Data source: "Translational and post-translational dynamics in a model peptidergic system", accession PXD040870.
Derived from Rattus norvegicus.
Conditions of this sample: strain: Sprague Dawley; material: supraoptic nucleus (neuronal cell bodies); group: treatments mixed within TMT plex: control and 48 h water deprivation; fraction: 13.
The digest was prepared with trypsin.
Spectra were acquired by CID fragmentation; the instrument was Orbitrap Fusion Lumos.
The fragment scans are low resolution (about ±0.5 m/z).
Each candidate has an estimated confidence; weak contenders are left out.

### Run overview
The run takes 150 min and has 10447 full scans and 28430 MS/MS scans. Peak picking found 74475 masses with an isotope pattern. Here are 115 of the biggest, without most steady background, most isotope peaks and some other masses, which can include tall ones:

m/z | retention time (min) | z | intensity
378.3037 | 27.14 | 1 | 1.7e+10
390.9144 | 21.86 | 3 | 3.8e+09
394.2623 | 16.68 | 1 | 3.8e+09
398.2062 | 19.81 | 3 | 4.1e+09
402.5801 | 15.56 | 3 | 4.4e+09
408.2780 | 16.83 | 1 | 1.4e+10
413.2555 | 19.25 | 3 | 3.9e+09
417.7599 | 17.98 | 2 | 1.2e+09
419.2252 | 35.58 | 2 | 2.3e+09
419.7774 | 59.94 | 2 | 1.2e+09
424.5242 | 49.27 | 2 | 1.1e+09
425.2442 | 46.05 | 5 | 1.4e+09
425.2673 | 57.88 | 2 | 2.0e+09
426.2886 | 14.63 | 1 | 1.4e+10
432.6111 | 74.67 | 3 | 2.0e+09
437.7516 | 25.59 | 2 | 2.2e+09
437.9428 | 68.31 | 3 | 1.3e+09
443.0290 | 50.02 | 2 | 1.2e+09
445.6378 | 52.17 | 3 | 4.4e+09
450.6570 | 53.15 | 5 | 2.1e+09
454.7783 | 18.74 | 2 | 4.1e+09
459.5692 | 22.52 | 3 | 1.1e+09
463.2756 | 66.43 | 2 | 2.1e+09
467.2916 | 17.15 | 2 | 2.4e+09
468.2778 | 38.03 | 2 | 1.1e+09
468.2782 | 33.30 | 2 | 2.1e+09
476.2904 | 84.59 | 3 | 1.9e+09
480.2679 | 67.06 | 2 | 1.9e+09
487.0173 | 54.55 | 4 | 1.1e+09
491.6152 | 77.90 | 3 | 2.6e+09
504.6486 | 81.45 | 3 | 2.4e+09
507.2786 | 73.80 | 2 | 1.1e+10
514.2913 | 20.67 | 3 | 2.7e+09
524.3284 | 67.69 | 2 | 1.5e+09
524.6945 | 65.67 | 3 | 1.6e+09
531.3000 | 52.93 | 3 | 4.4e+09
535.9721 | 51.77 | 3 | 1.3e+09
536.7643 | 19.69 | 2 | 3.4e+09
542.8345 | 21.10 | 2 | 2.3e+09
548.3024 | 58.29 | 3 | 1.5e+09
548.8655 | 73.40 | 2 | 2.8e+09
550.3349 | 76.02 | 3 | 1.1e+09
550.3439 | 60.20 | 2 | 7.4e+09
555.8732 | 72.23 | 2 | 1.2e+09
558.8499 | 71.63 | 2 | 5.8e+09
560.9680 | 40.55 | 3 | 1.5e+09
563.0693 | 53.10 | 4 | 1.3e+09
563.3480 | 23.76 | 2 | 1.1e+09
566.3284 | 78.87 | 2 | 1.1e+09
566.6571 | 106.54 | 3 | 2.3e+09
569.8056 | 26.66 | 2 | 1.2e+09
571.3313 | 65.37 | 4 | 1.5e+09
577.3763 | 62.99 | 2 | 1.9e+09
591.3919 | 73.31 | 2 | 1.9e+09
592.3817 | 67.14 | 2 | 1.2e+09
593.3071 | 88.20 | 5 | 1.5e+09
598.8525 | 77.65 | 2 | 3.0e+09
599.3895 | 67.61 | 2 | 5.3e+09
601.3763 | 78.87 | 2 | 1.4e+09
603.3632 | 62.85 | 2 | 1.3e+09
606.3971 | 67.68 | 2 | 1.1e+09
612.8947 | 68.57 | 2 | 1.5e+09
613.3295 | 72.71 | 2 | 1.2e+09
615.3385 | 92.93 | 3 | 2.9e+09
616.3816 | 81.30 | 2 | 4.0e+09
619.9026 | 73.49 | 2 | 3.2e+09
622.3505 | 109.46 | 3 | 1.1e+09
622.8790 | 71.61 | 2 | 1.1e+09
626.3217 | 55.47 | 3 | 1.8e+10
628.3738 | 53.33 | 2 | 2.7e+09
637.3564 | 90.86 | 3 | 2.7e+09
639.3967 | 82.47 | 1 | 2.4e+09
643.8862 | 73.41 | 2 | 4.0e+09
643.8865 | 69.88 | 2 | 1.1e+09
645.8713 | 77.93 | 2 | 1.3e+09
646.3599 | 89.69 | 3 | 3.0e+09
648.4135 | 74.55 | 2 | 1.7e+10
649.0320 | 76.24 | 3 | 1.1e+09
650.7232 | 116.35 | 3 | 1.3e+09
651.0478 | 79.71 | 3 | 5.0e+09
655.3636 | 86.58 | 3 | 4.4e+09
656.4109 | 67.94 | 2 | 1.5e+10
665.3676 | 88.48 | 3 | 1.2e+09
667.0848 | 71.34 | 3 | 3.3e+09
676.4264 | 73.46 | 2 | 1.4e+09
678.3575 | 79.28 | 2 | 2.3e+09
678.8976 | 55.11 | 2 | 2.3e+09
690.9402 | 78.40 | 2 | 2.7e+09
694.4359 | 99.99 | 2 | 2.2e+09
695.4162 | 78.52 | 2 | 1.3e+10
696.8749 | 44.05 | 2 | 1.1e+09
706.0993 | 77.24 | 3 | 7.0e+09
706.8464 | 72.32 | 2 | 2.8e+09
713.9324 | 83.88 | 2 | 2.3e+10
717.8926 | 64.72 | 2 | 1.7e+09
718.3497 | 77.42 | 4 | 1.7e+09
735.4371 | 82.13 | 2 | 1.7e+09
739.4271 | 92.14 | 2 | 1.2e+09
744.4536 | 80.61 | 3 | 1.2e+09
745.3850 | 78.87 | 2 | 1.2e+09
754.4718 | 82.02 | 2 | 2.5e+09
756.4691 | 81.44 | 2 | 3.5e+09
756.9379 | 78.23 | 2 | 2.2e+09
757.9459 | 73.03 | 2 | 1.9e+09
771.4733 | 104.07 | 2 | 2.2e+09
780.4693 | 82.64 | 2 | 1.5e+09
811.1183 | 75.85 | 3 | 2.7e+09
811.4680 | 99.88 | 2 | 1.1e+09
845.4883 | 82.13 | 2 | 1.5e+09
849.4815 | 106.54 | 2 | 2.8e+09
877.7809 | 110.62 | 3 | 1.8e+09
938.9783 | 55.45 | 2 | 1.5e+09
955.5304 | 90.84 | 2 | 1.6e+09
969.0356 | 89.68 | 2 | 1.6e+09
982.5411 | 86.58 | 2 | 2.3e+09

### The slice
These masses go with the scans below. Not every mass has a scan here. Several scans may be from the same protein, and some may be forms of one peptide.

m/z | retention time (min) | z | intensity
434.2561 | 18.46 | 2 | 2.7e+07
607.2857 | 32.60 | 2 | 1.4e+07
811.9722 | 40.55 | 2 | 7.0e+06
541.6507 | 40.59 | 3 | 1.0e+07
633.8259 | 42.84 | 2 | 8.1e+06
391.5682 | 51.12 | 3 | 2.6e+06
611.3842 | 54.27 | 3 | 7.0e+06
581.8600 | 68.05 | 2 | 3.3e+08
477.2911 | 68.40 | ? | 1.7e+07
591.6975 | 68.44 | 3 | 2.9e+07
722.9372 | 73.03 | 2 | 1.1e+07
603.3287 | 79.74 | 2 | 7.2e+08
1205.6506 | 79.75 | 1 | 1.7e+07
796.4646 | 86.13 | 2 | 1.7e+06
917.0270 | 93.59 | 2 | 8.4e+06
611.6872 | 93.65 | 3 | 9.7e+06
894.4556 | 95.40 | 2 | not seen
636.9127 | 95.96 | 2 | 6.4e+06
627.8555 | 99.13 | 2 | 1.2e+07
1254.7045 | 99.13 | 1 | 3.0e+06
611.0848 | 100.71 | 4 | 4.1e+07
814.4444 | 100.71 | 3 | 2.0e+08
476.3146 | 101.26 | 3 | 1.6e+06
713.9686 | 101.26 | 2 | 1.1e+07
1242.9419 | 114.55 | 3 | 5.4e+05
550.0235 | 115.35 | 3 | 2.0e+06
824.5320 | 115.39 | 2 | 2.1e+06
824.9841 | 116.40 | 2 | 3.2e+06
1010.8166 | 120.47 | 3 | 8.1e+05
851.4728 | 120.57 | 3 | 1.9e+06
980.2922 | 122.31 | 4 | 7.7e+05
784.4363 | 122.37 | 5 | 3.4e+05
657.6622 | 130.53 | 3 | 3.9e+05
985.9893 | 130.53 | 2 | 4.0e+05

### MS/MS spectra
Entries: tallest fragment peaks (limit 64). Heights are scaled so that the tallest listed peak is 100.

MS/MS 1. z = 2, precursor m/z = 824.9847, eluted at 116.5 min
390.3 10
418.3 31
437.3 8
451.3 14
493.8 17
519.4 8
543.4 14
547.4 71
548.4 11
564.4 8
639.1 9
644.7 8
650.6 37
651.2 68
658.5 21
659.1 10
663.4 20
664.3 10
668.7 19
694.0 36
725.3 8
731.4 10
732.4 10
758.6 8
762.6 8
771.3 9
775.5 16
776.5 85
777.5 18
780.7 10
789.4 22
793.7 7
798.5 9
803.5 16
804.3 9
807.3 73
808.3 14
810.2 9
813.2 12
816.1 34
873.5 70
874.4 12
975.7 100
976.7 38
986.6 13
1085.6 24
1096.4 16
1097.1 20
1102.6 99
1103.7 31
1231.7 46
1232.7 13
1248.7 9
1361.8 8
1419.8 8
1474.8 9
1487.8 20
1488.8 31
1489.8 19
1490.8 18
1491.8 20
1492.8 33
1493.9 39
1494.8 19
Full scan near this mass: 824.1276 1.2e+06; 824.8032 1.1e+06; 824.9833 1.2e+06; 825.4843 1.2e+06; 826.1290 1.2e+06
Annotated peaks:
  564.4 y4+
  663.4 y5+ +V
  776.5 y6+ +I
  1102.6 y9+ +PND
  1231.7 y10+ +E
  418.3 b1+ +(tmtpro)-L
  547.4 b2+ +E
  758.6 b4+ +PN
  873.5 b5+ +D
  986.6 b6+ +I
  1085.6 b7+ +V
  1248.7 b8+ +Y
  1361.8 b9+ +L
  1474.8 b10+ +I
  437.3 y7-H2O++
  390.3 a1+
  519.4 a2+
  816.1 p-H2O++
  548.4 b2+ 13C
  664.3 y5+ 13C
  777.5 y6+ 13C
  874.4 b5+ 13C
  1103.7 y9+ 13C
  1232.7 y10+ 13C
Possible identities:
* (tmtpro)-LEPNDIVYLIR - firm

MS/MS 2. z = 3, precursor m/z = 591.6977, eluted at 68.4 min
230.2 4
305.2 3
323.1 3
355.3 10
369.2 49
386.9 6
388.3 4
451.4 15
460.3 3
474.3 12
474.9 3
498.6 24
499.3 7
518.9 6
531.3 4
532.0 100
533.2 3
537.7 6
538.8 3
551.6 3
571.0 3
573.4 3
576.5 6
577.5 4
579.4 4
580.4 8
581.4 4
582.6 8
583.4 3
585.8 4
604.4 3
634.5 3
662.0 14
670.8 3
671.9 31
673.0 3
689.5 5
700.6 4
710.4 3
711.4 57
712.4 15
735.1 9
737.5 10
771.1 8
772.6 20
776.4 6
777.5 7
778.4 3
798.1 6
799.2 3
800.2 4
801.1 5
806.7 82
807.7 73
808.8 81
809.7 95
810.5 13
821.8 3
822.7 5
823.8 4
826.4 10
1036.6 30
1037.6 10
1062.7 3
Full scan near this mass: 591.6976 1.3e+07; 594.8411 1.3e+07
Annotated peaks:
  451.4 y1+ +K(tmtpro)
  580.4 y2+ +E
  711.4 y3+ +M
  826.4 y4+ +D
  1036.6 y6+ +PI
  518.9 y6++
  737.5 b1+ +(tmtpro)-K(tmtpro)
  369.2 b1++
  474.3 b3++ +PI
  1062.7 b4+ +D
  532.0 b4++
  662.0 b6++ +ME
  581.4 y2+ 13C
  712.4 y3+ 13C
  1037.6 y6+ 13C
Possible identities:
* (tmtpro)-K(tmtpro)PIDMEK(tmtpro) - firm

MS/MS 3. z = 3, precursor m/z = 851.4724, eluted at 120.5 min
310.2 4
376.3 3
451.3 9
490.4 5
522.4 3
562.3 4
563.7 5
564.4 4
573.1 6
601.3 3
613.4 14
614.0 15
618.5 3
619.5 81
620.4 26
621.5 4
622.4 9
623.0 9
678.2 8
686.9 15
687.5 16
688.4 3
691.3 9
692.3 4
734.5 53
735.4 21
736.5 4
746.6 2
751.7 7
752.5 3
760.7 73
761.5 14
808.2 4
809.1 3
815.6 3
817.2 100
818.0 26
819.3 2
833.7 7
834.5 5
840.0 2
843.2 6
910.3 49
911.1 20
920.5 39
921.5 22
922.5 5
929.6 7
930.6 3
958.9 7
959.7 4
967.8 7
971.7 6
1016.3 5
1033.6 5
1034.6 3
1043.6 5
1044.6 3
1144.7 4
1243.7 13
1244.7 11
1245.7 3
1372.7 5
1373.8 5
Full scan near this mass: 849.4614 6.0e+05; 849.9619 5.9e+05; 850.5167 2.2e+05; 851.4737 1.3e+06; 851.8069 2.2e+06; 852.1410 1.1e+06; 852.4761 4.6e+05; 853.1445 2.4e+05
Annotated peaks:
  451.3 y1+ +K(tmtpro)
  522.4 y2+ +A
  619.5 y3+ +P
  310.2 y3++
  734.5 y4+ +D
  920.5 y5+ +W
  1033.6 y6+ +L
  376.3 b1+ +(tmtpro)-A
  490.4 b2+ +N
  929.6 b6+
  1043.6 b7+ +N
  1144.7 b8+ +T
  573.1 b8++
  1243.7 b9+ +V
  622.4 b9++
  1372.7 b10+ +E
  686.9 b10++
  760.7 b11++ +F
  817.2 b12++ +L
  910.3 b13++ +W
  1016.3 b15++ +DP
  613.4 b9-H2O++
  620.4 y3+ 13C
  735.4 y4+ 13C
  921.5 y5+ 13C
  930.6 b6+ 13C
  1034.6 y6+ 13C
  1044.6 b7+ 13C
  1244.7 b9+ 13C
  1373.8 b10+ 13C
Possible identities:
* (tmtpro)-ANPTQLNTVEFLWDPAK(tmtpro) - firm

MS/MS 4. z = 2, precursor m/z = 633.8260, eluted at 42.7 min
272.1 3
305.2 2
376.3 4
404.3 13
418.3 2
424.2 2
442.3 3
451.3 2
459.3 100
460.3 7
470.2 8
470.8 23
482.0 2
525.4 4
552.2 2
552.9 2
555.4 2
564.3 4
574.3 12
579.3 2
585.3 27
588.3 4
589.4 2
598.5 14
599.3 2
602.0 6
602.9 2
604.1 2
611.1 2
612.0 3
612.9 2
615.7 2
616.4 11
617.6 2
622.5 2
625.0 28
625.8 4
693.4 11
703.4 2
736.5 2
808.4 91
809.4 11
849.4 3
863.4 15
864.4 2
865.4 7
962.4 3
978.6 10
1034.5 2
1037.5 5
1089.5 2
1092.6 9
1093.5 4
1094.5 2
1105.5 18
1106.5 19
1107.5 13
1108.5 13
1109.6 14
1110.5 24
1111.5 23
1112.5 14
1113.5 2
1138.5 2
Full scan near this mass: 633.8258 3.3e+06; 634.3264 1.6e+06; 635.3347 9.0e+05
Annotated peaks:
  459.3 y4+
  574.3 y5+ +D
  703.4 y6+ +E
  863.4 y7+ +C(cam)
  404.3 b1+ +(tmtpro)-V
  564.3 b2+ +C(cam)
  693.4 b3+ +E
  808.4 b4+ +D
  865.4 b5+ +G
  978.6 b6+ +I
  1092.6 b7+ +N
  272.1 y2-NH3+
  442.3 y4-NH3+
  376.3 a1+
  625.0 p-H2O++
  460.3 y4+ 13C
  809.4 b4+ 13C
  864.4 y7+ 13C
  1093.5 b7+ 13C
Possible identities:
* (tmtpro)-VC(cam)EDGINR - firm

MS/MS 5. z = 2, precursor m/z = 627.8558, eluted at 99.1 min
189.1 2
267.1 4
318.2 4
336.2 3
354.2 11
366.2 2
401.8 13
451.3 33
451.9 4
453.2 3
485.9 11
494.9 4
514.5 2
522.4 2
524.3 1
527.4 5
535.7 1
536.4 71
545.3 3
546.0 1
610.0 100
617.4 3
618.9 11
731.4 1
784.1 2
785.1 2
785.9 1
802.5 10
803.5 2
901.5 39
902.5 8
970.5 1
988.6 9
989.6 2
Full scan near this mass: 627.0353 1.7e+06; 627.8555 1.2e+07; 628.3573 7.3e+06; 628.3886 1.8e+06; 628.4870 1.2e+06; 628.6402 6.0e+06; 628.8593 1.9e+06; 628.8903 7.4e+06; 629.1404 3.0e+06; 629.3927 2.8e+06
Annotated peaks:
  267.1 y2+ +TF
  354.2 y3+ +S
  453.2 y4+ +V
  617.4 b3+ +(tmtpro)-ALQ
  731.4 b4+ +N
  802.5 b5+ +A
  901.5 b6+ +V
  988.6 b7+ +S
  336.2 y3-H2O+
  970.5 b7-H2O+
  618.9 p-H2O++
  803.5 b5+ 13C
  902.5 b6+ 13C
  989.6 b7+ 13C
Possible identities:
* (tmtpro)-ALQNAVSTF - firm

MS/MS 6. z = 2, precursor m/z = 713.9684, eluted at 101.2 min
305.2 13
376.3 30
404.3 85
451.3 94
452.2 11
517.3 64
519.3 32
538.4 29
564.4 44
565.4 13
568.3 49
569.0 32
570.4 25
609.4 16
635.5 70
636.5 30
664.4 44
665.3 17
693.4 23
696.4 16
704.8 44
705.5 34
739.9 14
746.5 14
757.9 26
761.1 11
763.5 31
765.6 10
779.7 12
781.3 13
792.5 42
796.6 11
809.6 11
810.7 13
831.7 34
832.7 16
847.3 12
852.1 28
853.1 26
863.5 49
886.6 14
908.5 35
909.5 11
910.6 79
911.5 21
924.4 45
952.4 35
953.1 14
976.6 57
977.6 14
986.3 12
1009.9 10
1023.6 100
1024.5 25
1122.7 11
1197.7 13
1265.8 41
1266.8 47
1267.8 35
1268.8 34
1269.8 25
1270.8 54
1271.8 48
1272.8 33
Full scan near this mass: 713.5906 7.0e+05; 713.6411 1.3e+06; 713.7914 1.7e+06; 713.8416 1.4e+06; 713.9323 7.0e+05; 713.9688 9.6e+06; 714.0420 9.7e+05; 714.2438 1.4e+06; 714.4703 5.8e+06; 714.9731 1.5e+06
Annotated peaks:
  451.3 y1+ +K(tmtpro)
  564.4 y2+ +L
  635.5 y3+ +A
  763.5 y4+ +Q
  910.6 y5+ +F
  1023.6 y6+ +I
  404.3 b1+ +(tmtpro)-V
  517.3 b2+ +I
  664.4 b3+ +F
  792.5 b4+ +Q
  863.5 b5+ +A
  976.6 b6+ +L
  746.5 y4-NH3+
  376.3 a1+
  704.8 p-H2O++
  452.2 y1+ 13C
  565.4 y2+ 13C
  665.3 b3+ 13C
  911.5 y5+ 13C
  977.6 b6+ 13C
  1024.5 y6+ 13C
Possible identities:
* (tmtpro)-VIFQALK(tmtpro) - firm

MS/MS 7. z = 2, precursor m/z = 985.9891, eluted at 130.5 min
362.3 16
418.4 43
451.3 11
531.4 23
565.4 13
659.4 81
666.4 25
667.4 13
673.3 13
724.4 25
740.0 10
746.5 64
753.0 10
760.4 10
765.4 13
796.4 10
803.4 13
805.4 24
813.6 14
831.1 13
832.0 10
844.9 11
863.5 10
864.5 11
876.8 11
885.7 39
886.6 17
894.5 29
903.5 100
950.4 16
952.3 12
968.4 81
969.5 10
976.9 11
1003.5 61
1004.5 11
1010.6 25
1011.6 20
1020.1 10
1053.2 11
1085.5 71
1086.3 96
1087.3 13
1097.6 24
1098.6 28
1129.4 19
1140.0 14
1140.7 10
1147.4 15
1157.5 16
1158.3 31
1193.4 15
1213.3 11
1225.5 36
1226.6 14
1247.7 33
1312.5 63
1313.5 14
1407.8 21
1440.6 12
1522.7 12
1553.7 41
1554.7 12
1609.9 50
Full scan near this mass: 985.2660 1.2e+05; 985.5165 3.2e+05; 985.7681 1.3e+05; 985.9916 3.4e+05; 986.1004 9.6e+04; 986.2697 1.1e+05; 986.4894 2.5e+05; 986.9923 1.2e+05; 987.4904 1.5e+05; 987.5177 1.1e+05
Annotated peaks:
  362.3 y3+ +PVF
  724.4 y6+ +C(cam)DS
  968.4 y8+ +PF
  1225.5 y10+ +PC(cam)
  1312.5 y11+ +S
  1440.6 y12+ +Q
  1553.7 y13+ +L
  418.4 b1+ +(tmtpro)-L
  531.4 b2+ +L
  659.4 b3+ +Q
  746.5 b4+ +S
  1003.5 b6+ +PC(cam)
  1247.7 b8+ +PF
  1407.8 b9+ +C(cam)
  1522.7 b10+ +D
  1609.9 b11+ +S
  950.4 y8-H2O+
  976.9 p-H2O++
  969.5 y8+ 13C
  1004.5 b6+ 13C
  1226.6 y10+ 13C
  1313.5 y11+ 13C
  1554.7 y13+ 13C
Possible identities:
* (tmtpro)-LLQSPC(cam)PFC(cam)DSPVF - firm

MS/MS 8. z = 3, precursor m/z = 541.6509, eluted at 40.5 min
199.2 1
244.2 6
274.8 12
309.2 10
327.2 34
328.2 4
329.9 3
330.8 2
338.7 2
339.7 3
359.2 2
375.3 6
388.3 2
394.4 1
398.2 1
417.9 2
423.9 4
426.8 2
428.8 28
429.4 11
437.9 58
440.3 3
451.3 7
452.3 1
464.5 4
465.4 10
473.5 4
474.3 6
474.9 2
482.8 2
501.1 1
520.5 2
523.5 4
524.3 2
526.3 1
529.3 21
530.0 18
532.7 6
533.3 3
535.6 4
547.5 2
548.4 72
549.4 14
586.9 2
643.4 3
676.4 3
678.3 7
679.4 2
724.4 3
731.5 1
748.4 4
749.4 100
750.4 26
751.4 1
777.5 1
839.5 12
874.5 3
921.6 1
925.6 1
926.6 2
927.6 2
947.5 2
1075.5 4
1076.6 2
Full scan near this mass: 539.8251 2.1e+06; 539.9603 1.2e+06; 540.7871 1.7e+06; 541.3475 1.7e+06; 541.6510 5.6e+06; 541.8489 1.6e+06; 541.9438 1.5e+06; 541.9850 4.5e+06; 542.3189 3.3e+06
Annotated peaks:
  451.3 y1+ +K(tmtpro)
  548.4 y2+ +P
  274.8 y2++
  676.4 y3+ +Q
  874.5 y5+ +PT
  437.9 y5++
  473.5 y6++ +A
  678.3 b5+
  339.7 b5++
  749.4 b6+ +A
  375.3 b6++
  423.9 b7++ +P
  947.5 b8+ +T
  474.3 b8++
  1075.5 b9+ +Q
  586.9 b10++ +P
  428.8 y5-H2O++
  465.4 b8-H2O++
  529.3 b9-H2O++
  452.3 y1+ 13C
  549.4 y2+ 13C
  679.4 b5+ 13C
  750.4 b6+ 13C
  1076.6 b9+ 13C
Possible identities:
* (tmtpro)-ASGSAAPTQPK(tmtpro) - firm

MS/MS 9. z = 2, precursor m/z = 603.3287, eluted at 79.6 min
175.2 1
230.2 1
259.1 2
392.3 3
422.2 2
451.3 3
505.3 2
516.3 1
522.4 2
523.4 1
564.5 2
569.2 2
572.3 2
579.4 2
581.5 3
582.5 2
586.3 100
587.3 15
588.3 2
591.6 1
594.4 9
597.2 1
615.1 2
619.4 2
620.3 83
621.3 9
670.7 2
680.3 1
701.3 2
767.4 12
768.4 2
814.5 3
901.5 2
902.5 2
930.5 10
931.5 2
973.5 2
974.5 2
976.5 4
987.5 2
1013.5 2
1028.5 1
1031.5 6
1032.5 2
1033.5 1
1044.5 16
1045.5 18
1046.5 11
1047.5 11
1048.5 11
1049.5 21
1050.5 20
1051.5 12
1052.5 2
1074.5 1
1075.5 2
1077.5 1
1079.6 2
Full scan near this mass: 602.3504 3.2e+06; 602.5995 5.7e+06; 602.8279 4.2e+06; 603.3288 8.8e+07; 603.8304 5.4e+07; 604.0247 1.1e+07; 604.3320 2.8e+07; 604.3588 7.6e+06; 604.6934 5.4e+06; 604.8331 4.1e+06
Annotated peaks:
  586.3 y4+
  814.5 y6+ +LD
  392.3 b1+ +(tmtpro)-S
  505.3 b2+ +L
  620.3 b3+ +D
  767.4 b4+ +F
  930.5 b5+ +Y
  1031.5 b6+ +T
  259.1 y2-NH3+
  594.4 p-H2O++
  587.3 y4+ 13C
  621.3 b3+ 13C
  768.4 b4+ 13C
  931.5 b5+ 13C
  1032.5 b6+ 13C
Possible identities:
* (tmtpro)-SLDFYTR - firm

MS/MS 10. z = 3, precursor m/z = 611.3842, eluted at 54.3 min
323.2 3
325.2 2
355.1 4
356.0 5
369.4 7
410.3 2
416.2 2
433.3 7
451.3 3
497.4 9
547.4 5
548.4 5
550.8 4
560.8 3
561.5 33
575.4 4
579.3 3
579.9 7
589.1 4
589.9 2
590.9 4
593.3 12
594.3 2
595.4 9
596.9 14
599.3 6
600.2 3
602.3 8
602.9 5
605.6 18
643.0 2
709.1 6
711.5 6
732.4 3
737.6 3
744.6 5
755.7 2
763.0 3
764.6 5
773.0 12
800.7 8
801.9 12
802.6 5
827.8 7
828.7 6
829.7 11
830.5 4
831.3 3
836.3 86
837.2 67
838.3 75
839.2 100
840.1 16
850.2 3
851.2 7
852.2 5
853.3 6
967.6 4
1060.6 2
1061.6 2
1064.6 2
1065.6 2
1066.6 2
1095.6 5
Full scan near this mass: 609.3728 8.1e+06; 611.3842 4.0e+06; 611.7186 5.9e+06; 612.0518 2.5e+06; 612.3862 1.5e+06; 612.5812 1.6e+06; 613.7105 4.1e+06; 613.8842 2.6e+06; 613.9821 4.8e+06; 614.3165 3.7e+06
Annotated peaks:
  416.2 y4+
  711.5 y7+ +VPV
  839.2 y8+ +Q
  967.6 y9+ +Q
  1095.6 y10+ +Q
  737.6 b1+ +(tmtpro)-K(tmtpro)
  497.4 b3++ +QQ
  561.5 b4++ +Q
  709.1 b7++ +VPV
  744.6 b8++ +A
  773.0 b9++ +G
  829.7 b10++ +I
  595.4 y6-NH3+
  602.3 b5-H2O++ or b5-NH3++
  605.6 p-H2O+++
  840.1 y8+ 13C
Possible identities:
* (tmtpro)-K(tmtpro)QQQVPVAGIR - firm

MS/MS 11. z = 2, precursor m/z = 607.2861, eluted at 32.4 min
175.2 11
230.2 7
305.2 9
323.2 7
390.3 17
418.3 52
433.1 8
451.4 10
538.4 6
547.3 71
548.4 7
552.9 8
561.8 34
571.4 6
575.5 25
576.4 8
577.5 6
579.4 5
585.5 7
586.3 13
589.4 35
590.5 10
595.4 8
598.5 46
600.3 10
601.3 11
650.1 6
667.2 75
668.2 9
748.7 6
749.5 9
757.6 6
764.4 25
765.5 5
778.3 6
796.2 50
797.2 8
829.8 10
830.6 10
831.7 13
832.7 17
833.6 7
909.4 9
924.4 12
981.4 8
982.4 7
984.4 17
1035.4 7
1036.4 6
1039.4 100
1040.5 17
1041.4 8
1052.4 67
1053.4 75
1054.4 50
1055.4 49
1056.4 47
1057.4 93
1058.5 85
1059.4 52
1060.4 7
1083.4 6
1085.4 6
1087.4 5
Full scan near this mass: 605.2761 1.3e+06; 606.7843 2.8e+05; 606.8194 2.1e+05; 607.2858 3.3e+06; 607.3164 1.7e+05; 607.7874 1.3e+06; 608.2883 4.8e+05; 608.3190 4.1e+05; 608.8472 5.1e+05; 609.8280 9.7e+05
Annotated peaks:
  175.2 y1+ +R
  667.2 y5+
  796.2 y6+ +E
  418.3 b1+ +(tmtpro)-I
  547.3 b2+ +E
  764.4 b4+ +GC(cam)
  924.4 b5+ +C(cam)
  1039.4 b6+ +D
  433.1 y3-NH3+
  650.1 y5-NH3+
  778.3 y6-H2O+
  586.3 b3-H2O+
  390.3 a1+
  598.5 p-H2O++
  548.4 b2+ 13C
  668.2 y5+ 13C
  765.5 b4+ 13C
  797.2 y6+ 13C
  1040.5 b6+ 13C
Possible identities:
* (tmtpro)-IEGC(cam)C(cam)DR - firm

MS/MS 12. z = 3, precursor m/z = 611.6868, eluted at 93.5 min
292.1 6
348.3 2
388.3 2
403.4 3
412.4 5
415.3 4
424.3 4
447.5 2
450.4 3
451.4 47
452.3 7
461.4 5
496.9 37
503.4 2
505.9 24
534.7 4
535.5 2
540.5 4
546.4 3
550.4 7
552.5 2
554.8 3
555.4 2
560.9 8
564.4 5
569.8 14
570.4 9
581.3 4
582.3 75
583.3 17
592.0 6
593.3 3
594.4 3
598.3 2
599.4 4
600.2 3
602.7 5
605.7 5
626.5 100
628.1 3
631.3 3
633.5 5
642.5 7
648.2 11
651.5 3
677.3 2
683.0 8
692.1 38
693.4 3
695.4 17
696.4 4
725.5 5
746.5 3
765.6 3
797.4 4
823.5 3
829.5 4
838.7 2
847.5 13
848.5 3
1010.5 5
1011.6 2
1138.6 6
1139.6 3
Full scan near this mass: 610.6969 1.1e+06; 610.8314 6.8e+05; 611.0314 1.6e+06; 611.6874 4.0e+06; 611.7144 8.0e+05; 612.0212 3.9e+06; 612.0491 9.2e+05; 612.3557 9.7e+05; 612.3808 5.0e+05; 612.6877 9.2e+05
Annotated peaks:
  451.4 y1+ +K(tmtpro)
  582.3 y2+ +M
  695.4 y3+ +I
  823.5 y4+ +Q
  503.4 b2+ +(tmtpro)-VV
  631.3 b3+ +Q
  746.5 b4+ +D
  847.5 b5+ +T
  1010.5 b6+ +Y
  505.9 b6++
  1138.6 b7+ +Q
  569.8 b7++
  626.5 b8++ +I
  692.1 b9++ +M
  829.5 b5-H2O+
  496.9 b6-H2O++
  683.0 b9-H2O++
  452.3 y1+ 13C
  583.3 y2+ 13C
  696.4 y3+ 13C
  848.5 b5+ 13C
  1011.6 b6+ 13C
  1139.6 b7+ 13C
Possible identities:
* (tmtpro)-VVQDTYQIMK(tmtpro) - firm

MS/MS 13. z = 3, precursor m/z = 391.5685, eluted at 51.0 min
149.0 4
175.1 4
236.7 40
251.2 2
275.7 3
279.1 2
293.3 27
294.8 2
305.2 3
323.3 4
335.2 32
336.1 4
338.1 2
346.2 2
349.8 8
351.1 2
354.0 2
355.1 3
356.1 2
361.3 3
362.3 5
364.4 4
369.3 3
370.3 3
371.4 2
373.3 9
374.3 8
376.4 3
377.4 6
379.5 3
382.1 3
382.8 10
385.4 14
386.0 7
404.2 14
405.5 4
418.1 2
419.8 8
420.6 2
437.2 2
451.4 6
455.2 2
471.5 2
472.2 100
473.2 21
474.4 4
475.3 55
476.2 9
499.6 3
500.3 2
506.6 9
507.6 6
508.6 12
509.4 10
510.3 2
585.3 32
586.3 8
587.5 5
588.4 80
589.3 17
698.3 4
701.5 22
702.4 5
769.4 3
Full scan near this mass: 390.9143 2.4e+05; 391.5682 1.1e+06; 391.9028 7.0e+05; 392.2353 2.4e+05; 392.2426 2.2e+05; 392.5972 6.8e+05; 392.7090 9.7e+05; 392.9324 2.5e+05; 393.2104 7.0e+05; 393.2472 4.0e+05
Annotated peaks:
  175.1 y1+ +R
  335.2 y2+ +C(cam)
  472.2 y3+ +H
  236.7 y3++
  585.3 y4+ +L
  293.3 y4++
  698.3 y5+ +L
  349.8 y5++
  769.4 y6+ +A
  385.4 y6++
  404.2 b1+ +(tmtpro)-V
  475.3 b2+ +A
  588.4 b3+ +L
  701.5 b4+ +L
  419.8 b5++ +H
  473.2 y3+ 13C
  476.2 b2+ 13C
  586.3 y4+ 13C
  589.3 b3+ 13C
  702.4 b4+ 13C
Possible identities:
* (tmtpro)-VALLHC(cam)R - firm

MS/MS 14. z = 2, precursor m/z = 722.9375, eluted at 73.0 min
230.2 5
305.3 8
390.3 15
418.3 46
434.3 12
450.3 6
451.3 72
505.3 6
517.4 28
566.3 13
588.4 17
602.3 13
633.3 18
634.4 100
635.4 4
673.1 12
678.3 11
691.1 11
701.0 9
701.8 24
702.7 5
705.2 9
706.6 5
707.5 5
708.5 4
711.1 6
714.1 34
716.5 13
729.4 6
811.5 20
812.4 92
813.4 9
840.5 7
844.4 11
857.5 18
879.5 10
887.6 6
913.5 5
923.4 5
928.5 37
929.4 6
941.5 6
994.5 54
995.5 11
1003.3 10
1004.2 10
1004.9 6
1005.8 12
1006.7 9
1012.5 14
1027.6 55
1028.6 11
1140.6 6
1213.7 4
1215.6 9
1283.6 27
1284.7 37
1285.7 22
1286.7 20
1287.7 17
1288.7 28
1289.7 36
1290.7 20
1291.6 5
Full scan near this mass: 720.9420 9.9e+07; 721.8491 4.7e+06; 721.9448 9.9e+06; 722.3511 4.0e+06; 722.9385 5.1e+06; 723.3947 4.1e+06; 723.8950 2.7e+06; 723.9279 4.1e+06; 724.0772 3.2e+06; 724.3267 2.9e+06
Annotated peaks:
  451.3 y1+ +K(tmtpro)
  566.3 y2+ +D
  729.4 y3+ +Y
  857.5 y4+ +Q
  928.5 y5+ +A
  1027.6 y6+ +V
  418.3 b1+ +(tmtpro)-I
  517.4 b2+ +V
  588.4 b3+ +A
  716.5 b4+ +Q
  879.5 b5+ +Y
  994.5 b6+ +D
  434.3 y1-NH3+
  840.5 y4-NH3+
  505.3 y6-H2O++
  390.3 a1+
  714.1 p-H2O++
  929.4 y5+ 13C
  995.5 b6+ 13C
  1028.6 y6+ 13C
Possible identities:
* (tmtpro)-IVAQYDK(tmtpro) - firm

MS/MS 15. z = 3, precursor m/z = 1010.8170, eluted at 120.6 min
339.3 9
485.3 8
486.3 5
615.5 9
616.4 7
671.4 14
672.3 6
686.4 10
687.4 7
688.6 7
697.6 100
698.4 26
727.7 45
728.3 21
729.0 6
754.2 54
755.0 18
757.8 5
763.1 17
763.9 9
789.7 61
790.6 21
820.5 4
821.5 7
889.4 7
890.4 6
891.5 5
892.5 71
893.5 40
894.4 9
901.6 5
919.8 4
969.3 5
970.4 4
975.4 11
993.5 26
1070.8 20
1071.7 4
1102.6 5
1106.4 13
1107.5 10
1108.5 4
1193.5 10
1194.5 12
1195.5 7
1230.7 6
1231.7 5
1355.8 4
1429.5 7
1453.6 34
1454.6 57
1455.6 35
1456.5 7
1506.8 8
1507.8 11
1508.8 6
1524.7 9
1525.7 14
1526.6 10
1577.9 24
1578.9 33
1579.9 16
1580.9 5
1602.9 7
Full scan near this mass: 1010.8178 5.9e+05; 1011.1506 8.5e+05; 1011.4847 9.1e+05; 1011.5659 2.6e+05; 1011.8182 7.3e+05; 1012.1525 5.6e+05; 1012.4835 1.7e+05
Annotated peaks: no ion series assigned
Possible identities: unknown

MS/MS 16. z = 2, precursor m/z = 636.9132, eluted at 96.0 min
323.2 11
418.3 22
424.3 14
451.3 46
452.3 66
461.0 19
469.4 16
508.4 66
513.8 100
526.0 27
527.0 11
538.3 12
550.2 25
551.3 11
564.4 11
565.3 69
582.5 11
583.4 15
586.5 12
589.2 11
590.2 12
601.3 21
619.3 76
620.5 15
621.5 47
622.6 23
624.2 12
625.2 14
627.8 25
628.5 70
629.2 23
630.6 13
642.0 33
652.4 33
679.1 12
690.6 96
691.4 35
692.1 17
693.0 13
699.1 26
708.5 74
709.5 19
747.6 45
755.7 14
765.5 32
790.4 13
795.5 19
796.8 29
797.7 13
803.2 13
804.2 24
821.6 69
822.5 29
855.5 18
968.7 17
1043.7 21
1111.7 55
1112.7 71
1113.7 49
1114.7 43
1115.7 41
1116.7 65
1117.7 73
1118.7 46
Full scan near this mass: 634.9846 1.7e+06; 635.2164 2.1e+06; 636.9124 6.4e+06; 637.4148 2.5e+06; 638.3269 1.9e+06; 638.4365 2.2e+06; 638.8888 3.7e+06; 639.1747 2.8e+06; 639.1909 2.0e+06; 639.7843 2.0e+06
Annotated peaks: no ion series assigned
Possible identities: no reliable match

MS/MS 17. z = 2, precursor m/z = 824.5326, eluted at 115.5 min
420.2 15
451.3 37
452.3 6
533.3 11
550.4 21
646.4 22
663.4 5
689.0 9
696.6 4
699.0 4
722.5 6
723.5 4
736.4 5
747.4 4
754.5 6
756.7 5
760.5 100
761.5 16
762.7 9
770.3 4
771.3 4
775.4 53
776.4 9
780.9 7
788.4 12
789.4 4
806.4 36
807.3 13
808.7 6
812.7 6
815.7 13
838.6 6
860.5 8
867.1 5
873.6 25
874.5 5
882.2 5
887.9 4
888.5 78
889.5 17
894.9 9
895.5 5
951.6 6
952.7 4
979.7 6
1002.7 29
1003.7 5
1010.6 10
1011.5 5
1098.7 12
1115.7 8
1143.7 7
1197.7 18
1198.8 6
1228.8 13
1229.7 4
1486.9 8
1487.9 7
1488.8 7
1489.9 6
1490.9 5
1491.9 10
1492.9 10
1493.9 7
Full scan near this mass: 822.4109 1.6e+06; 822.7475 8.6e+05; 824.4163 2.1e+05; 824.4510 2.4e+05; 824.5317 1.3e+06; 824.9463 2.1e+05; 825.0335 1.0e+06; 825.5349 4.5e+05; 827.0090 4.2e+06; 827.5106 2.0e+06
Annotated peaks:
  451.3 y1+ +K(tmtpro)
  550.4 y2+ +V
  663.4 y3+ +I
  760.5 y4+ +P
  873.6 y5+ +L
  1002.7 y6+ +E
  1115.7 y7+ +L
  1228.8 y8+ +L
  420.2 b1+ +(tmtpro)-D
  533.3 b2+ +L
  646.4 b3+ +L
  775.4 b4+ +E
  888.5 b5+ +L
  1098.7 b7+ +PI
  1197.7 b8+ +V
  747.4 a4+
  860.5 a5+
  815.7 p-H2O++
  452.3 y1+ 13C
  761.5 y4+ 13C
  776.4 b4+ 13C
  874.5 y5+ 13C
  889.5 b5+ 13C
  1003.7 y6+ 13C
  1198.8 b8+ 13C
  1229.7 y8+ 13C
Possible identities:
* (tmtpro)-DLLELPIVK(tmtpro) - firm

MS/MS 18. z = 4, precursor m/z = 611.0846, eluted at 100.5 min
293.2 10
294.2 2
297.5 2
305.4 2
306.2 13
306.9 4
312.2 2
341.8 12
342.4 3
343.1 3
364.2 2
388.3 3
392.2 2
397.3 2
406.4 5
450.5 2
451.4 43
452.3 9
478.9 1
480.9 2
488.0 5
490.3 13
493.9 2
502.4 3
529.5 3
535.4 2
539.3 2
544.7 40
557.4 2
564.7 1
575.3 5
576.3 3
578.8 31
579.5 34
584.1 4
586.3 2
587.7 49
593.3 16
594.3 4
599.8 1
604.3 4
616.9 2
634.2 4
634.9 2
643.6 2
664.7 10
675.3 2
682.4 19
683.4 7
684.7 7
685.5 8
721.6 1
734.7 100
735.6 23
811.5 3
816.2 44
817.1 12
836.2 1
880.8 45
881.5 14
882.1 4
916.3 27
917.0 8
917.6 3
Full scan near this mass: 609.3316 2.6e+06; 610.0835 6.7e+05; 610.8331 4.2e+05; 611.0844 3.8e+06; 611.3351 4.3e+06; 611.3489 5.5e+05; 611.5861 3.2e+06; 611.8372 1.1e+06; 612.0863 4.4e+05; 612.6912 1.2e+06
Annotated peaks:
  451.4 y1+ +K(tmtpro)
  306.2 y2++ +C(cam)
  682.4 y3+ +A
  341.8 y3++
  811.5 y4+ +E
  406.4 y4++
  529.5 b8++
  578.8 b9++ +V
  734.7 b12++ +PDV
  816.2 b13++ +Y
  880.8 b14++ +E
  916.3 b15++ +A
  593.3 y2-H2O+
  452.3 y1+ 13C
  683.4 y3+ 13C
Possible identities:
* (tmtpro)-GFGHIGIAVPDVYEAC(cam)K(tmtpro) - firm

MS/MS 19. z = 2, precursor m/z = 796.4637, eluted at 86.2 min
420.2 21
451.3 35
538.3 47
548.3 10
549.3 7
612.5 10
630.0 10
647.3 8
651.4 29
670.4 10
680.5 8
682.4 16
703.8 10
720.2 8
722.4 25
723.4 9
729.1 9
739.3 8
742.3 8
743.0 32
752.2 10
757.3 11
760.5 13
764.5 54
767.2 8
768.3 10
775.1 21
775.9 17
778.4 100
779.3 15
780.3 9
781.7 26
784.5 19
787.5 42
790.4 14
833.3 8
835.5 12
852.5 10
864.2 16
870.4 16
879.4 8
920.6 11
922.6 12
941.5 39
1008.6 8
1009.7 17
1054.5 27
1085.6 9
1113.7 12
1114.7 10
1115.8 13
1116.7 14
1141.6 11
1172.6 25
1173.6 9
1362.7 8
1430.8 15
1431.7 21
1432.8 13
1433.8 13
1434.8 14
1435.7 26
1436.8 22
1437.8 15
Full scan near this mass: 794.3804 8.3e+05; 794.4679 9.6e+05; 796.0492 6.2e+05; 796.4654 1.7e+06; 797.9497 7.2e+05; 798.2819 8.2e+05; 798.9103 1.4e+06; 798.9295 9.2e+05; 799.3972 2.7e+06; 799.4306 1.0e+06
Annotated peaks:
  451.3 y1+ +K(tmtpro)
  538.3 y2+ +S
  651.4 y3+ +L
  722.4 y4+ +A
  835.5 y5+ +L
  922.6 y6+ +S
  1085.6 y7+ +Y
  1172.6 y8+ +S
  420.2 b1+ +(tmtpro)-D
  670.4 b3+ +SY
  757.3 b4+ +S
  870.4 b5+ +L
  941.5 b6+ +A
  1054.5 b7+ +L
  1141.6 b8+ +S
  739.3 b4-H2O+
  852.5 b5-H2O+
  787.5 p-H2O++
  723.4 y4+ 13C
  1173.6 y8+ 13C
Possible identities:
* (tmtpro)-DSYSLALSK(tmtpro) - firm

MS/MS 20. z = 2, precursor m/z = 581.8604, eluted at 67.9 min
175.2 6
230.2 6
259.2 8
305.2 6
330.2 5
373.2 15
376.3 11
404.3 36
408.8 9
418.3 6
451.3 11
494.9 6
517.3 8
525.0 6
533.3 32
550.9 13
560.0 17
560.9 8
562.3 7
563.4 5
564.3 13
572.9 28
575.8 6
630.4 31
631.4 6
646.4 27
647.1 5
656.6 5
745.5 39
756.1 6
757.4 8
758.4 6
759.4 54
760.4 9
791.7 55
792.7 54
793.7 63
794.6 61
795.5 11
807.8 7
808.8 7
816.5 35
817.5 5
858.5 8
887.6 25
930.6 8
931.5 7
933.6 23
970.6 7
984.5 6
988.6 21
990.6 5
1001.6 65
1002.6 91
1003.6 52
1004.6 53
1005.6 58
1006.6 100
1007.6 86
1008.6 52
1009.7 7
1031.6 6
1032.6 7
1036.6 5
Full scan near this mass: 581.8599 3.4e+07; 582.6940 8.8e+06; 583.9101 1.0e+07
Annotated peaks:
  175.2 y1+ +R
  418.3 y4+ +AAT
  517.3 y5+ +V
  630.4 y6+ +L
  759.4 y7+ +E
  404.3 b1+ +(tmtpro)-V
  533.3 b2+ +E
  646.4 b3+ +L
  745.5 b4+ +V
  816.5 b5+ +A
  887.6 b6+ +A
  988.6 b7+ +T
  330.2 y3-NH3+
  970.6 b7-H2O+
  376.3 a1+
  259.2 y2-NH3+ or y5++
  572.9 p-H2O++
  631.4 y6+ 13C
  760.4 y7+ 13C
  817.5 b5+ 13C
Possible identities:
* (tmtpro)-VELVAATR - firm

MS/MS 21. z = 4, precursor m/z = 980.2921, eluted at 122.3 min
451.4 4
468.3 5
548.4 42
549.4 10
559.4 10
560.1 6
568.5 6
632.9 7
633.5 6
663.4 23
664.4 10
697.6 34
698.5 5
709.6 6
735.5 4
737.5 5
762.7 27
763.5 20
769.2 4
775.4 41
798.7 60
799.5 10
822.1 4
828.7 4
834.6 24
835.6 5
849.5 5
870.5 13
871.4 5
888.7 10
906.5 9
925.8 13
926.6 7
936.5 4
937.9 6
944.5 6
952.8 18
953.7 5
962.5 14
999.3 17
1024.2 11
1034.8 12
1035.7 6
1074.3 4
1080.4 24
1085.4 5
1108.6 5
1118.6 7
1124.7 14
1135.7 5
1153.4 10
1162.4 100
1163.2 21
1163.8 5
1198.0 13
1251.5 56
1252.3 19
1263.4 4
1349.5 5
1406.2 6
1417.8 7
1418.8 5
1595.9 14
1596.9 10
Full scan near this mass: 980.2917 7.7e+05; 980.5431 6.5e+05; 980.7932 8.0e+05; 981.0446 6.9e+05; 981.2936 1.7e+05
Annotated peaks:
  451.4 y1+ +K(tmtpro)
  548.4 y2+ +P
  663.4 y3+ +D
  849.5 y5+ +SV
  936.5 y6+ +S
  1108.6 y8+ +GD
  1417.8 y11+ +PVI
  709.6 y11++
  999.3 y13++ +FK(tmtpro)
  1034.8 y14++ +A
  1085.4 y15++ +T
  1162.4 y17++ +PG
  775.4 y17+++
  1198.0 y18++ +A
  1263.4 y19++ +M
  468.3 b1+ +(tmtpro)-Y
  735.5 b4+ +PVA
  834.6 b5+ +V
  1135.7 b8+ +STL
  697.6 b10++ +EE
  1595.9 b12+ +MA
  1251.5 b18++
  1349.5 b20++ +PV
  1153.4 y17-H2O++
  952.8 b16-H2O++
  798.7 b12++ or y18+++
  925.8 y12++ or b15++
  549.4 y2+ 13C
  835.6 b5+ 13C
  1418.8 y11+ 13C
  1596.9 b12+ 13C
Possible identities:
* (tmtpro)-YPVAVSTLEEMAPGTAFK(tmtpro)PVIGDSSVDPK(tmtpro) - firm

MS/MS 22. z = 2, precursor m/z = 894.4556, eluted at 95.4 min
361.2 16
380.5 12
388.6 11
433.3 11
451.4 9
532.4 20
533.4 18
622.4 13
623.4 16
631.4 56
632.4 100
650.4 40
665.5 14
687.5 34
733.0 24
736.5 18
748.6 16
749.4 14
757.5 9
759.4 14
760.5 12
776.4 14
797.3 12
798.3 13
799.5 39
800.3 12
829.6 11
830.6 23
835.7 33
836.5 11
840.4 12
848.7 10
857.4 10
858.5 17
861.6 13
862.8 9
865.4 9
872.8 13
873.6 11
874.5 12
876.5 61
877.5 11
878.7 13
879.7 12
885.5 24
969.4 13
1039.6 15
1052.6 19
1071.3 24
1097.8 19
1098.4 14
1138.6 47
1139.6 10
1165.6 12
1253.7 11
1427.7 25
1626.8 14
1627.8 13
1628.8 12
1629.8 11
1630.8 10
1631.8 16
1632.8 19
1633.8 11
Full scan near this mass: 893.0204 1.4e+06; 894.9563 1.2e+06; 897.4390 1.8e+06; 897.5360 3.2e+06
Annotated peaks:
  361.2 y3+ +VSR
  623.4 y5+ +FD
  736.5 y6+ +I
  865.4 y7+ +E
  433.3 y7++
  1039.6 y9+ +SS
  1138.6 y10+ +V
  1253.7 y11+ +D
  650.4 b3+ +(tmtpro)-TED
  749.4 b4+ +V
  1052.6 b7+ +SSE
  1165.6 b8+ +I
  1427.7 b10+ +FD
  632.4 b3-H2O+
  622.4 a3+
  885.5 p-H2O++
  1139.6 y10+ 13C
Possible identities:
* (tmtpro)-TEDVSSEIFDVSR - firm

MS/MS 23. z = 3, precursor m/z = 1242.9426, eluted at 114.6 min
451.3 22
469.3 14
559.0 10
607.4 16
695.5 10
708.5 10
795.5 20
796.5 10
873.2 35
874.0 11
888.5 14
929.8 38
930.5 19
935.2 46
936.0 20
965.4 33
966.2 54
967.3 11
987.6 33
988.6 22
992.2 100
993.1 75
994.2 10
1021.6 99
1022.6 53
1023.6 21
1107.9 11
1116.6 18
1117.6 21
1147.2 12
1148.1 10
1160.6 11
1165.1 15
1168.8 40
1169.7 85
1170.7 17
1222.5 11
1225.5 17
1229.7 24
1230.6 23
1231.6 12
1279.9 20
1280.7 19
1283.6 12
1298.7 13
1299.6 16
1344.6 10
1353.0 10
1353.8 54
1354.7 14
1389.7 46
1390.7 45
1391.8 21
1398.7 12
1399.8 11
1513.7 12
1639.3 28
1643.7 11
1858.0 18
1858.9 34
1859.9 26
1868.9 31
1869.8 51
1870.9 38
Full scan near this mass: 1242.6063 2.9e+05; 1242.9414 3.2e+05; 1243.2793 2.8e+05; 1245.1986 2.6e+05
Annotated peaks:
  451.3 y1+ +K(tmtpro)
  607.4 y3+ +GV
  708.5 y4+ +T
  795.5 y5+ +S
  1021.6 y7+ +PE
  1168.8 y8+ +F
  1283.6 y9+ +D
  1398.7 y10+ +D
  1513.7 y11+ +D
  1868.9 y14+ +PEE
  935.2 y14++
  888.5 b5+
  987.6 b6+ +V
  1116.6 b7+ +E
  559.0 b7++
  1229.7 b8+ +L
  1389.7 b9+ +C(cam)
  695.5 b9++
  873.2 b12++ +PEE
  1858.0 b13+ +L
  929.8 b13++
  1222.5 b18++
  1279.9 b19++ +D
  1353.0 b20++ +F
  796.5 y5+ 13C
  988.6 b6+ 13C
  1022.6 y7+ 13C
  1230.6 b8+ 13C
  1390.7 b9+ 13C
  1399.8 y10+ 13C
Possible identities:
* (tmtpro)-HGFELVELC(cam)PEELPEEDDDFPESTGVK(tmtpro) via the M+1 peak - firm

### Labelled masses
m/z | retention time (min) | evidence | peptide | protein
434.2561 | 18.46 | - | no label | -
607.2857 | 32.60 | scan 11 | (tmtpro)-IEGC(cam)C(cam)DR | Trappc10
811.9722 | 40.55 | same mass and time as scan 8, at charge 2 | (tmtpro)-ASGSAAPTQPK(tmtpro) | H1f10
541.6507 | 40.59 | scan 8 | (tmtpro)-ASGSAAPTQPK(tmtpro) | H1f10
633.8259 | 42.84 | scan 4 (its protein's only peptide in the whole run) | (tmtpro)-VC(cam)EDGINR | Aagab (rests on one peptide)
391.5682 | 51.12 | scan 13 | (tmtpro)-VALLHC(cam)R | Ttyh1
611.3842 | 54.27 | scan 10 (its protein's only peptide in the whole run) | (tmtpro)-K(tmtpro)QQQVPVAGIR | Med20 (rests on one peptide)
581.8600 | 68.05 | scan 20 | (tmtpro)-VELVAATR | Ttyh1
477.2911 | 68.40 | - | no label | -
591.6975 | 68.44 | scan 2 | (tmtpro)-K(tmtpro)PIDMEK(tmtpro) | Trappc10
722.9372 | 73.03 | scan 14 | (tmtpro)-IVAQYDK(tmtpro) | Plcb4
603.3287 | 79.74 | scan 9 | (tmtpro)-SLDFYTR | Glo1
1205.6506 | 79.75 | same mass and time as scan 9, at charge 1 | (tmtpro)-SLDFYTR | Glo1
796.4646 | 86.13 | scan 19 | (tmtpro)-DSYSLALSK(tmtpro) | Kcnt1
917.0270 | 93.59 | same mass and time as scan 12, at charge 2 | (tmtpro)-VVQDTYQIMK(tmtpro) | Hgs
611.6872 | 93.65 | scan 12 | (tmtpro)-VVQDTYQIMK(tmtpro) | Hgs
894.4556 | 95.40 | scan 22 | (tmtpro)-TEDVSSEIFDVSR | Tsc22d2
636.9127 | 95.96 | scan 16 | no label | -
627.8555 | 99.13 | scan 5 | (tmtpro)-ALQNAVSTF | Hgs
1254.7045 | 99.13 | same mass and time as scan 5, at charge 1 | (tmtpro)-ALQNAVSTF | Hgs
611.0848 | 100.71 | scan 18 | (tmtpro)-GFGHIGIAVPDVYEAC(cam)K(tmtpro) | Glo1
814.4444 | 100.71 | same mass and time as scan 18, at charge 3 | (tmtpro)-GFGHIGIAVPDVYEAC(cam)K(tmtpro) | Glo1
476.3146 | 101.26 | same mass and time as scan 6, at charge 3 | (tmtpro)-VIFQALK(tmtpro) | Plcb4
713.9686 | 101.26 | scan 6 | (tmtpro)-VIFQALK(tmtpro) | Plcb4
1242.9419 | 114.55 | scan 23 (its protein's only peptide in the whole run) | (tmtpro)-HGFELVELC(cam)PEELPEEDDDFPESTGVK(tmtpro) via the M+1 peak | Aagab (rests on one peptide)
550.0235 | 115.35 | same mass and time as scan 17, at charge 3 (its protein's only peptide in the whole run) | (tmtpro)-DLLELPIVK(tmtpro) | Nup98 (rests on one peptide)
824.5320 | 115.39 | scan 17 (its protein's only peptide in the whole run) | (tmtpro)-DLLELPIVK(tmtpro) | Nup98 (rests on one peptide)
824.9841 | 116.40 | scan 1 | (tmtpro)-LEPNDIVYLIR | Kcnt1
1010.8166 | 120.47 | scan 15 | no label | -
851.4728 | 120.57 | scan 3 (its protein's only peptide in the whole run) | (tmtpro)-ANPTQLNTVEFLWDPAK(tmtpro) | Tfcp2 (rests on one peptide)
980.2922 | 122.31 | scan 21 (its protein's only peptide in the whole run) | (tmtpro)-YPVAVSTLEEMAPGTAFK(tmtpro)PVIGDSSVDPK(tmtpro) | Dhtkd1 (rests on one peptide)
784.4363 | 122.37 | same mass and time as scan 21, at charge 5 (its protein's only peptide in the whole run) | (tmtpro)-YPVAVSTLEEMAPGTAFK(tmtpro)PVIGDSSVDPK(tmtpro) | Dhtkd1 (rests on one peptide)
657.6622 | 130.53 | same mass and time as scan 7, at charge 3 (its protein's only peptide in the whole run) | (tmtpro)-LLQSPC(cam)PFC(cam)DSPVF | Gtf3c4 (rests on one peptide)
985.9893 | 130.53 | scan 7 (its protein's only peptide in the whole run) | (tmtpro)-LLQSPC(cam)PFC(cam)DSPVF | Gtf3c4 (rests on one peptide)

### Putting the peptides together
- Scans 1 and 19: 2 peptides of Potassium channel subfamily T member 1 (Kcnt1, Q9Z258). These scans cover residues 917-925 and 1194-1204 of its 1239 residues.
- Scans 2 and 11: 2 peptides of Trafficking protein particle complex subunit 10 (Trappc10, F1MAQ4). These scans cover residues 286-292 and 369-375 of its 1259 residues.
- Scans 4 and 23: 2 peptides of Alpha- and gamma-adaptin-binding protein p34 (Aagab, Q9R0Z7). These scans cover residues 117-124 and 134-160 of its 315 residues.
- Scans 5 and 12: 2 peptides of Hepatocyte growth factor-regulated tyrosine kinase substrate (Hgs, Q9JJ50). These scans cover residues 127-136 and 410-418 of its 776 residues.
- Scans 6 and 14: 2 peptides of 1-phosphatidylinositol 4,5-bisphosphate phosphodiesterase beta-4 (Plcb4, Q9QW07). These scans cover residues 181-187 and 964-970 of its 1175 residues.
- Scans 9 and 18: 2 peptides of Lactoylglutathione lyase (Glo1, Q6P7Q4). These scans cover residues 45-51 and 124-140 of its 184 residues.
- Scans 13 and 20: 2 peptides of Protein tweety homolog 1 (Ttyh1, P0C5X8). These scans cover residues 166-173 and 365-371 of its 450 residues.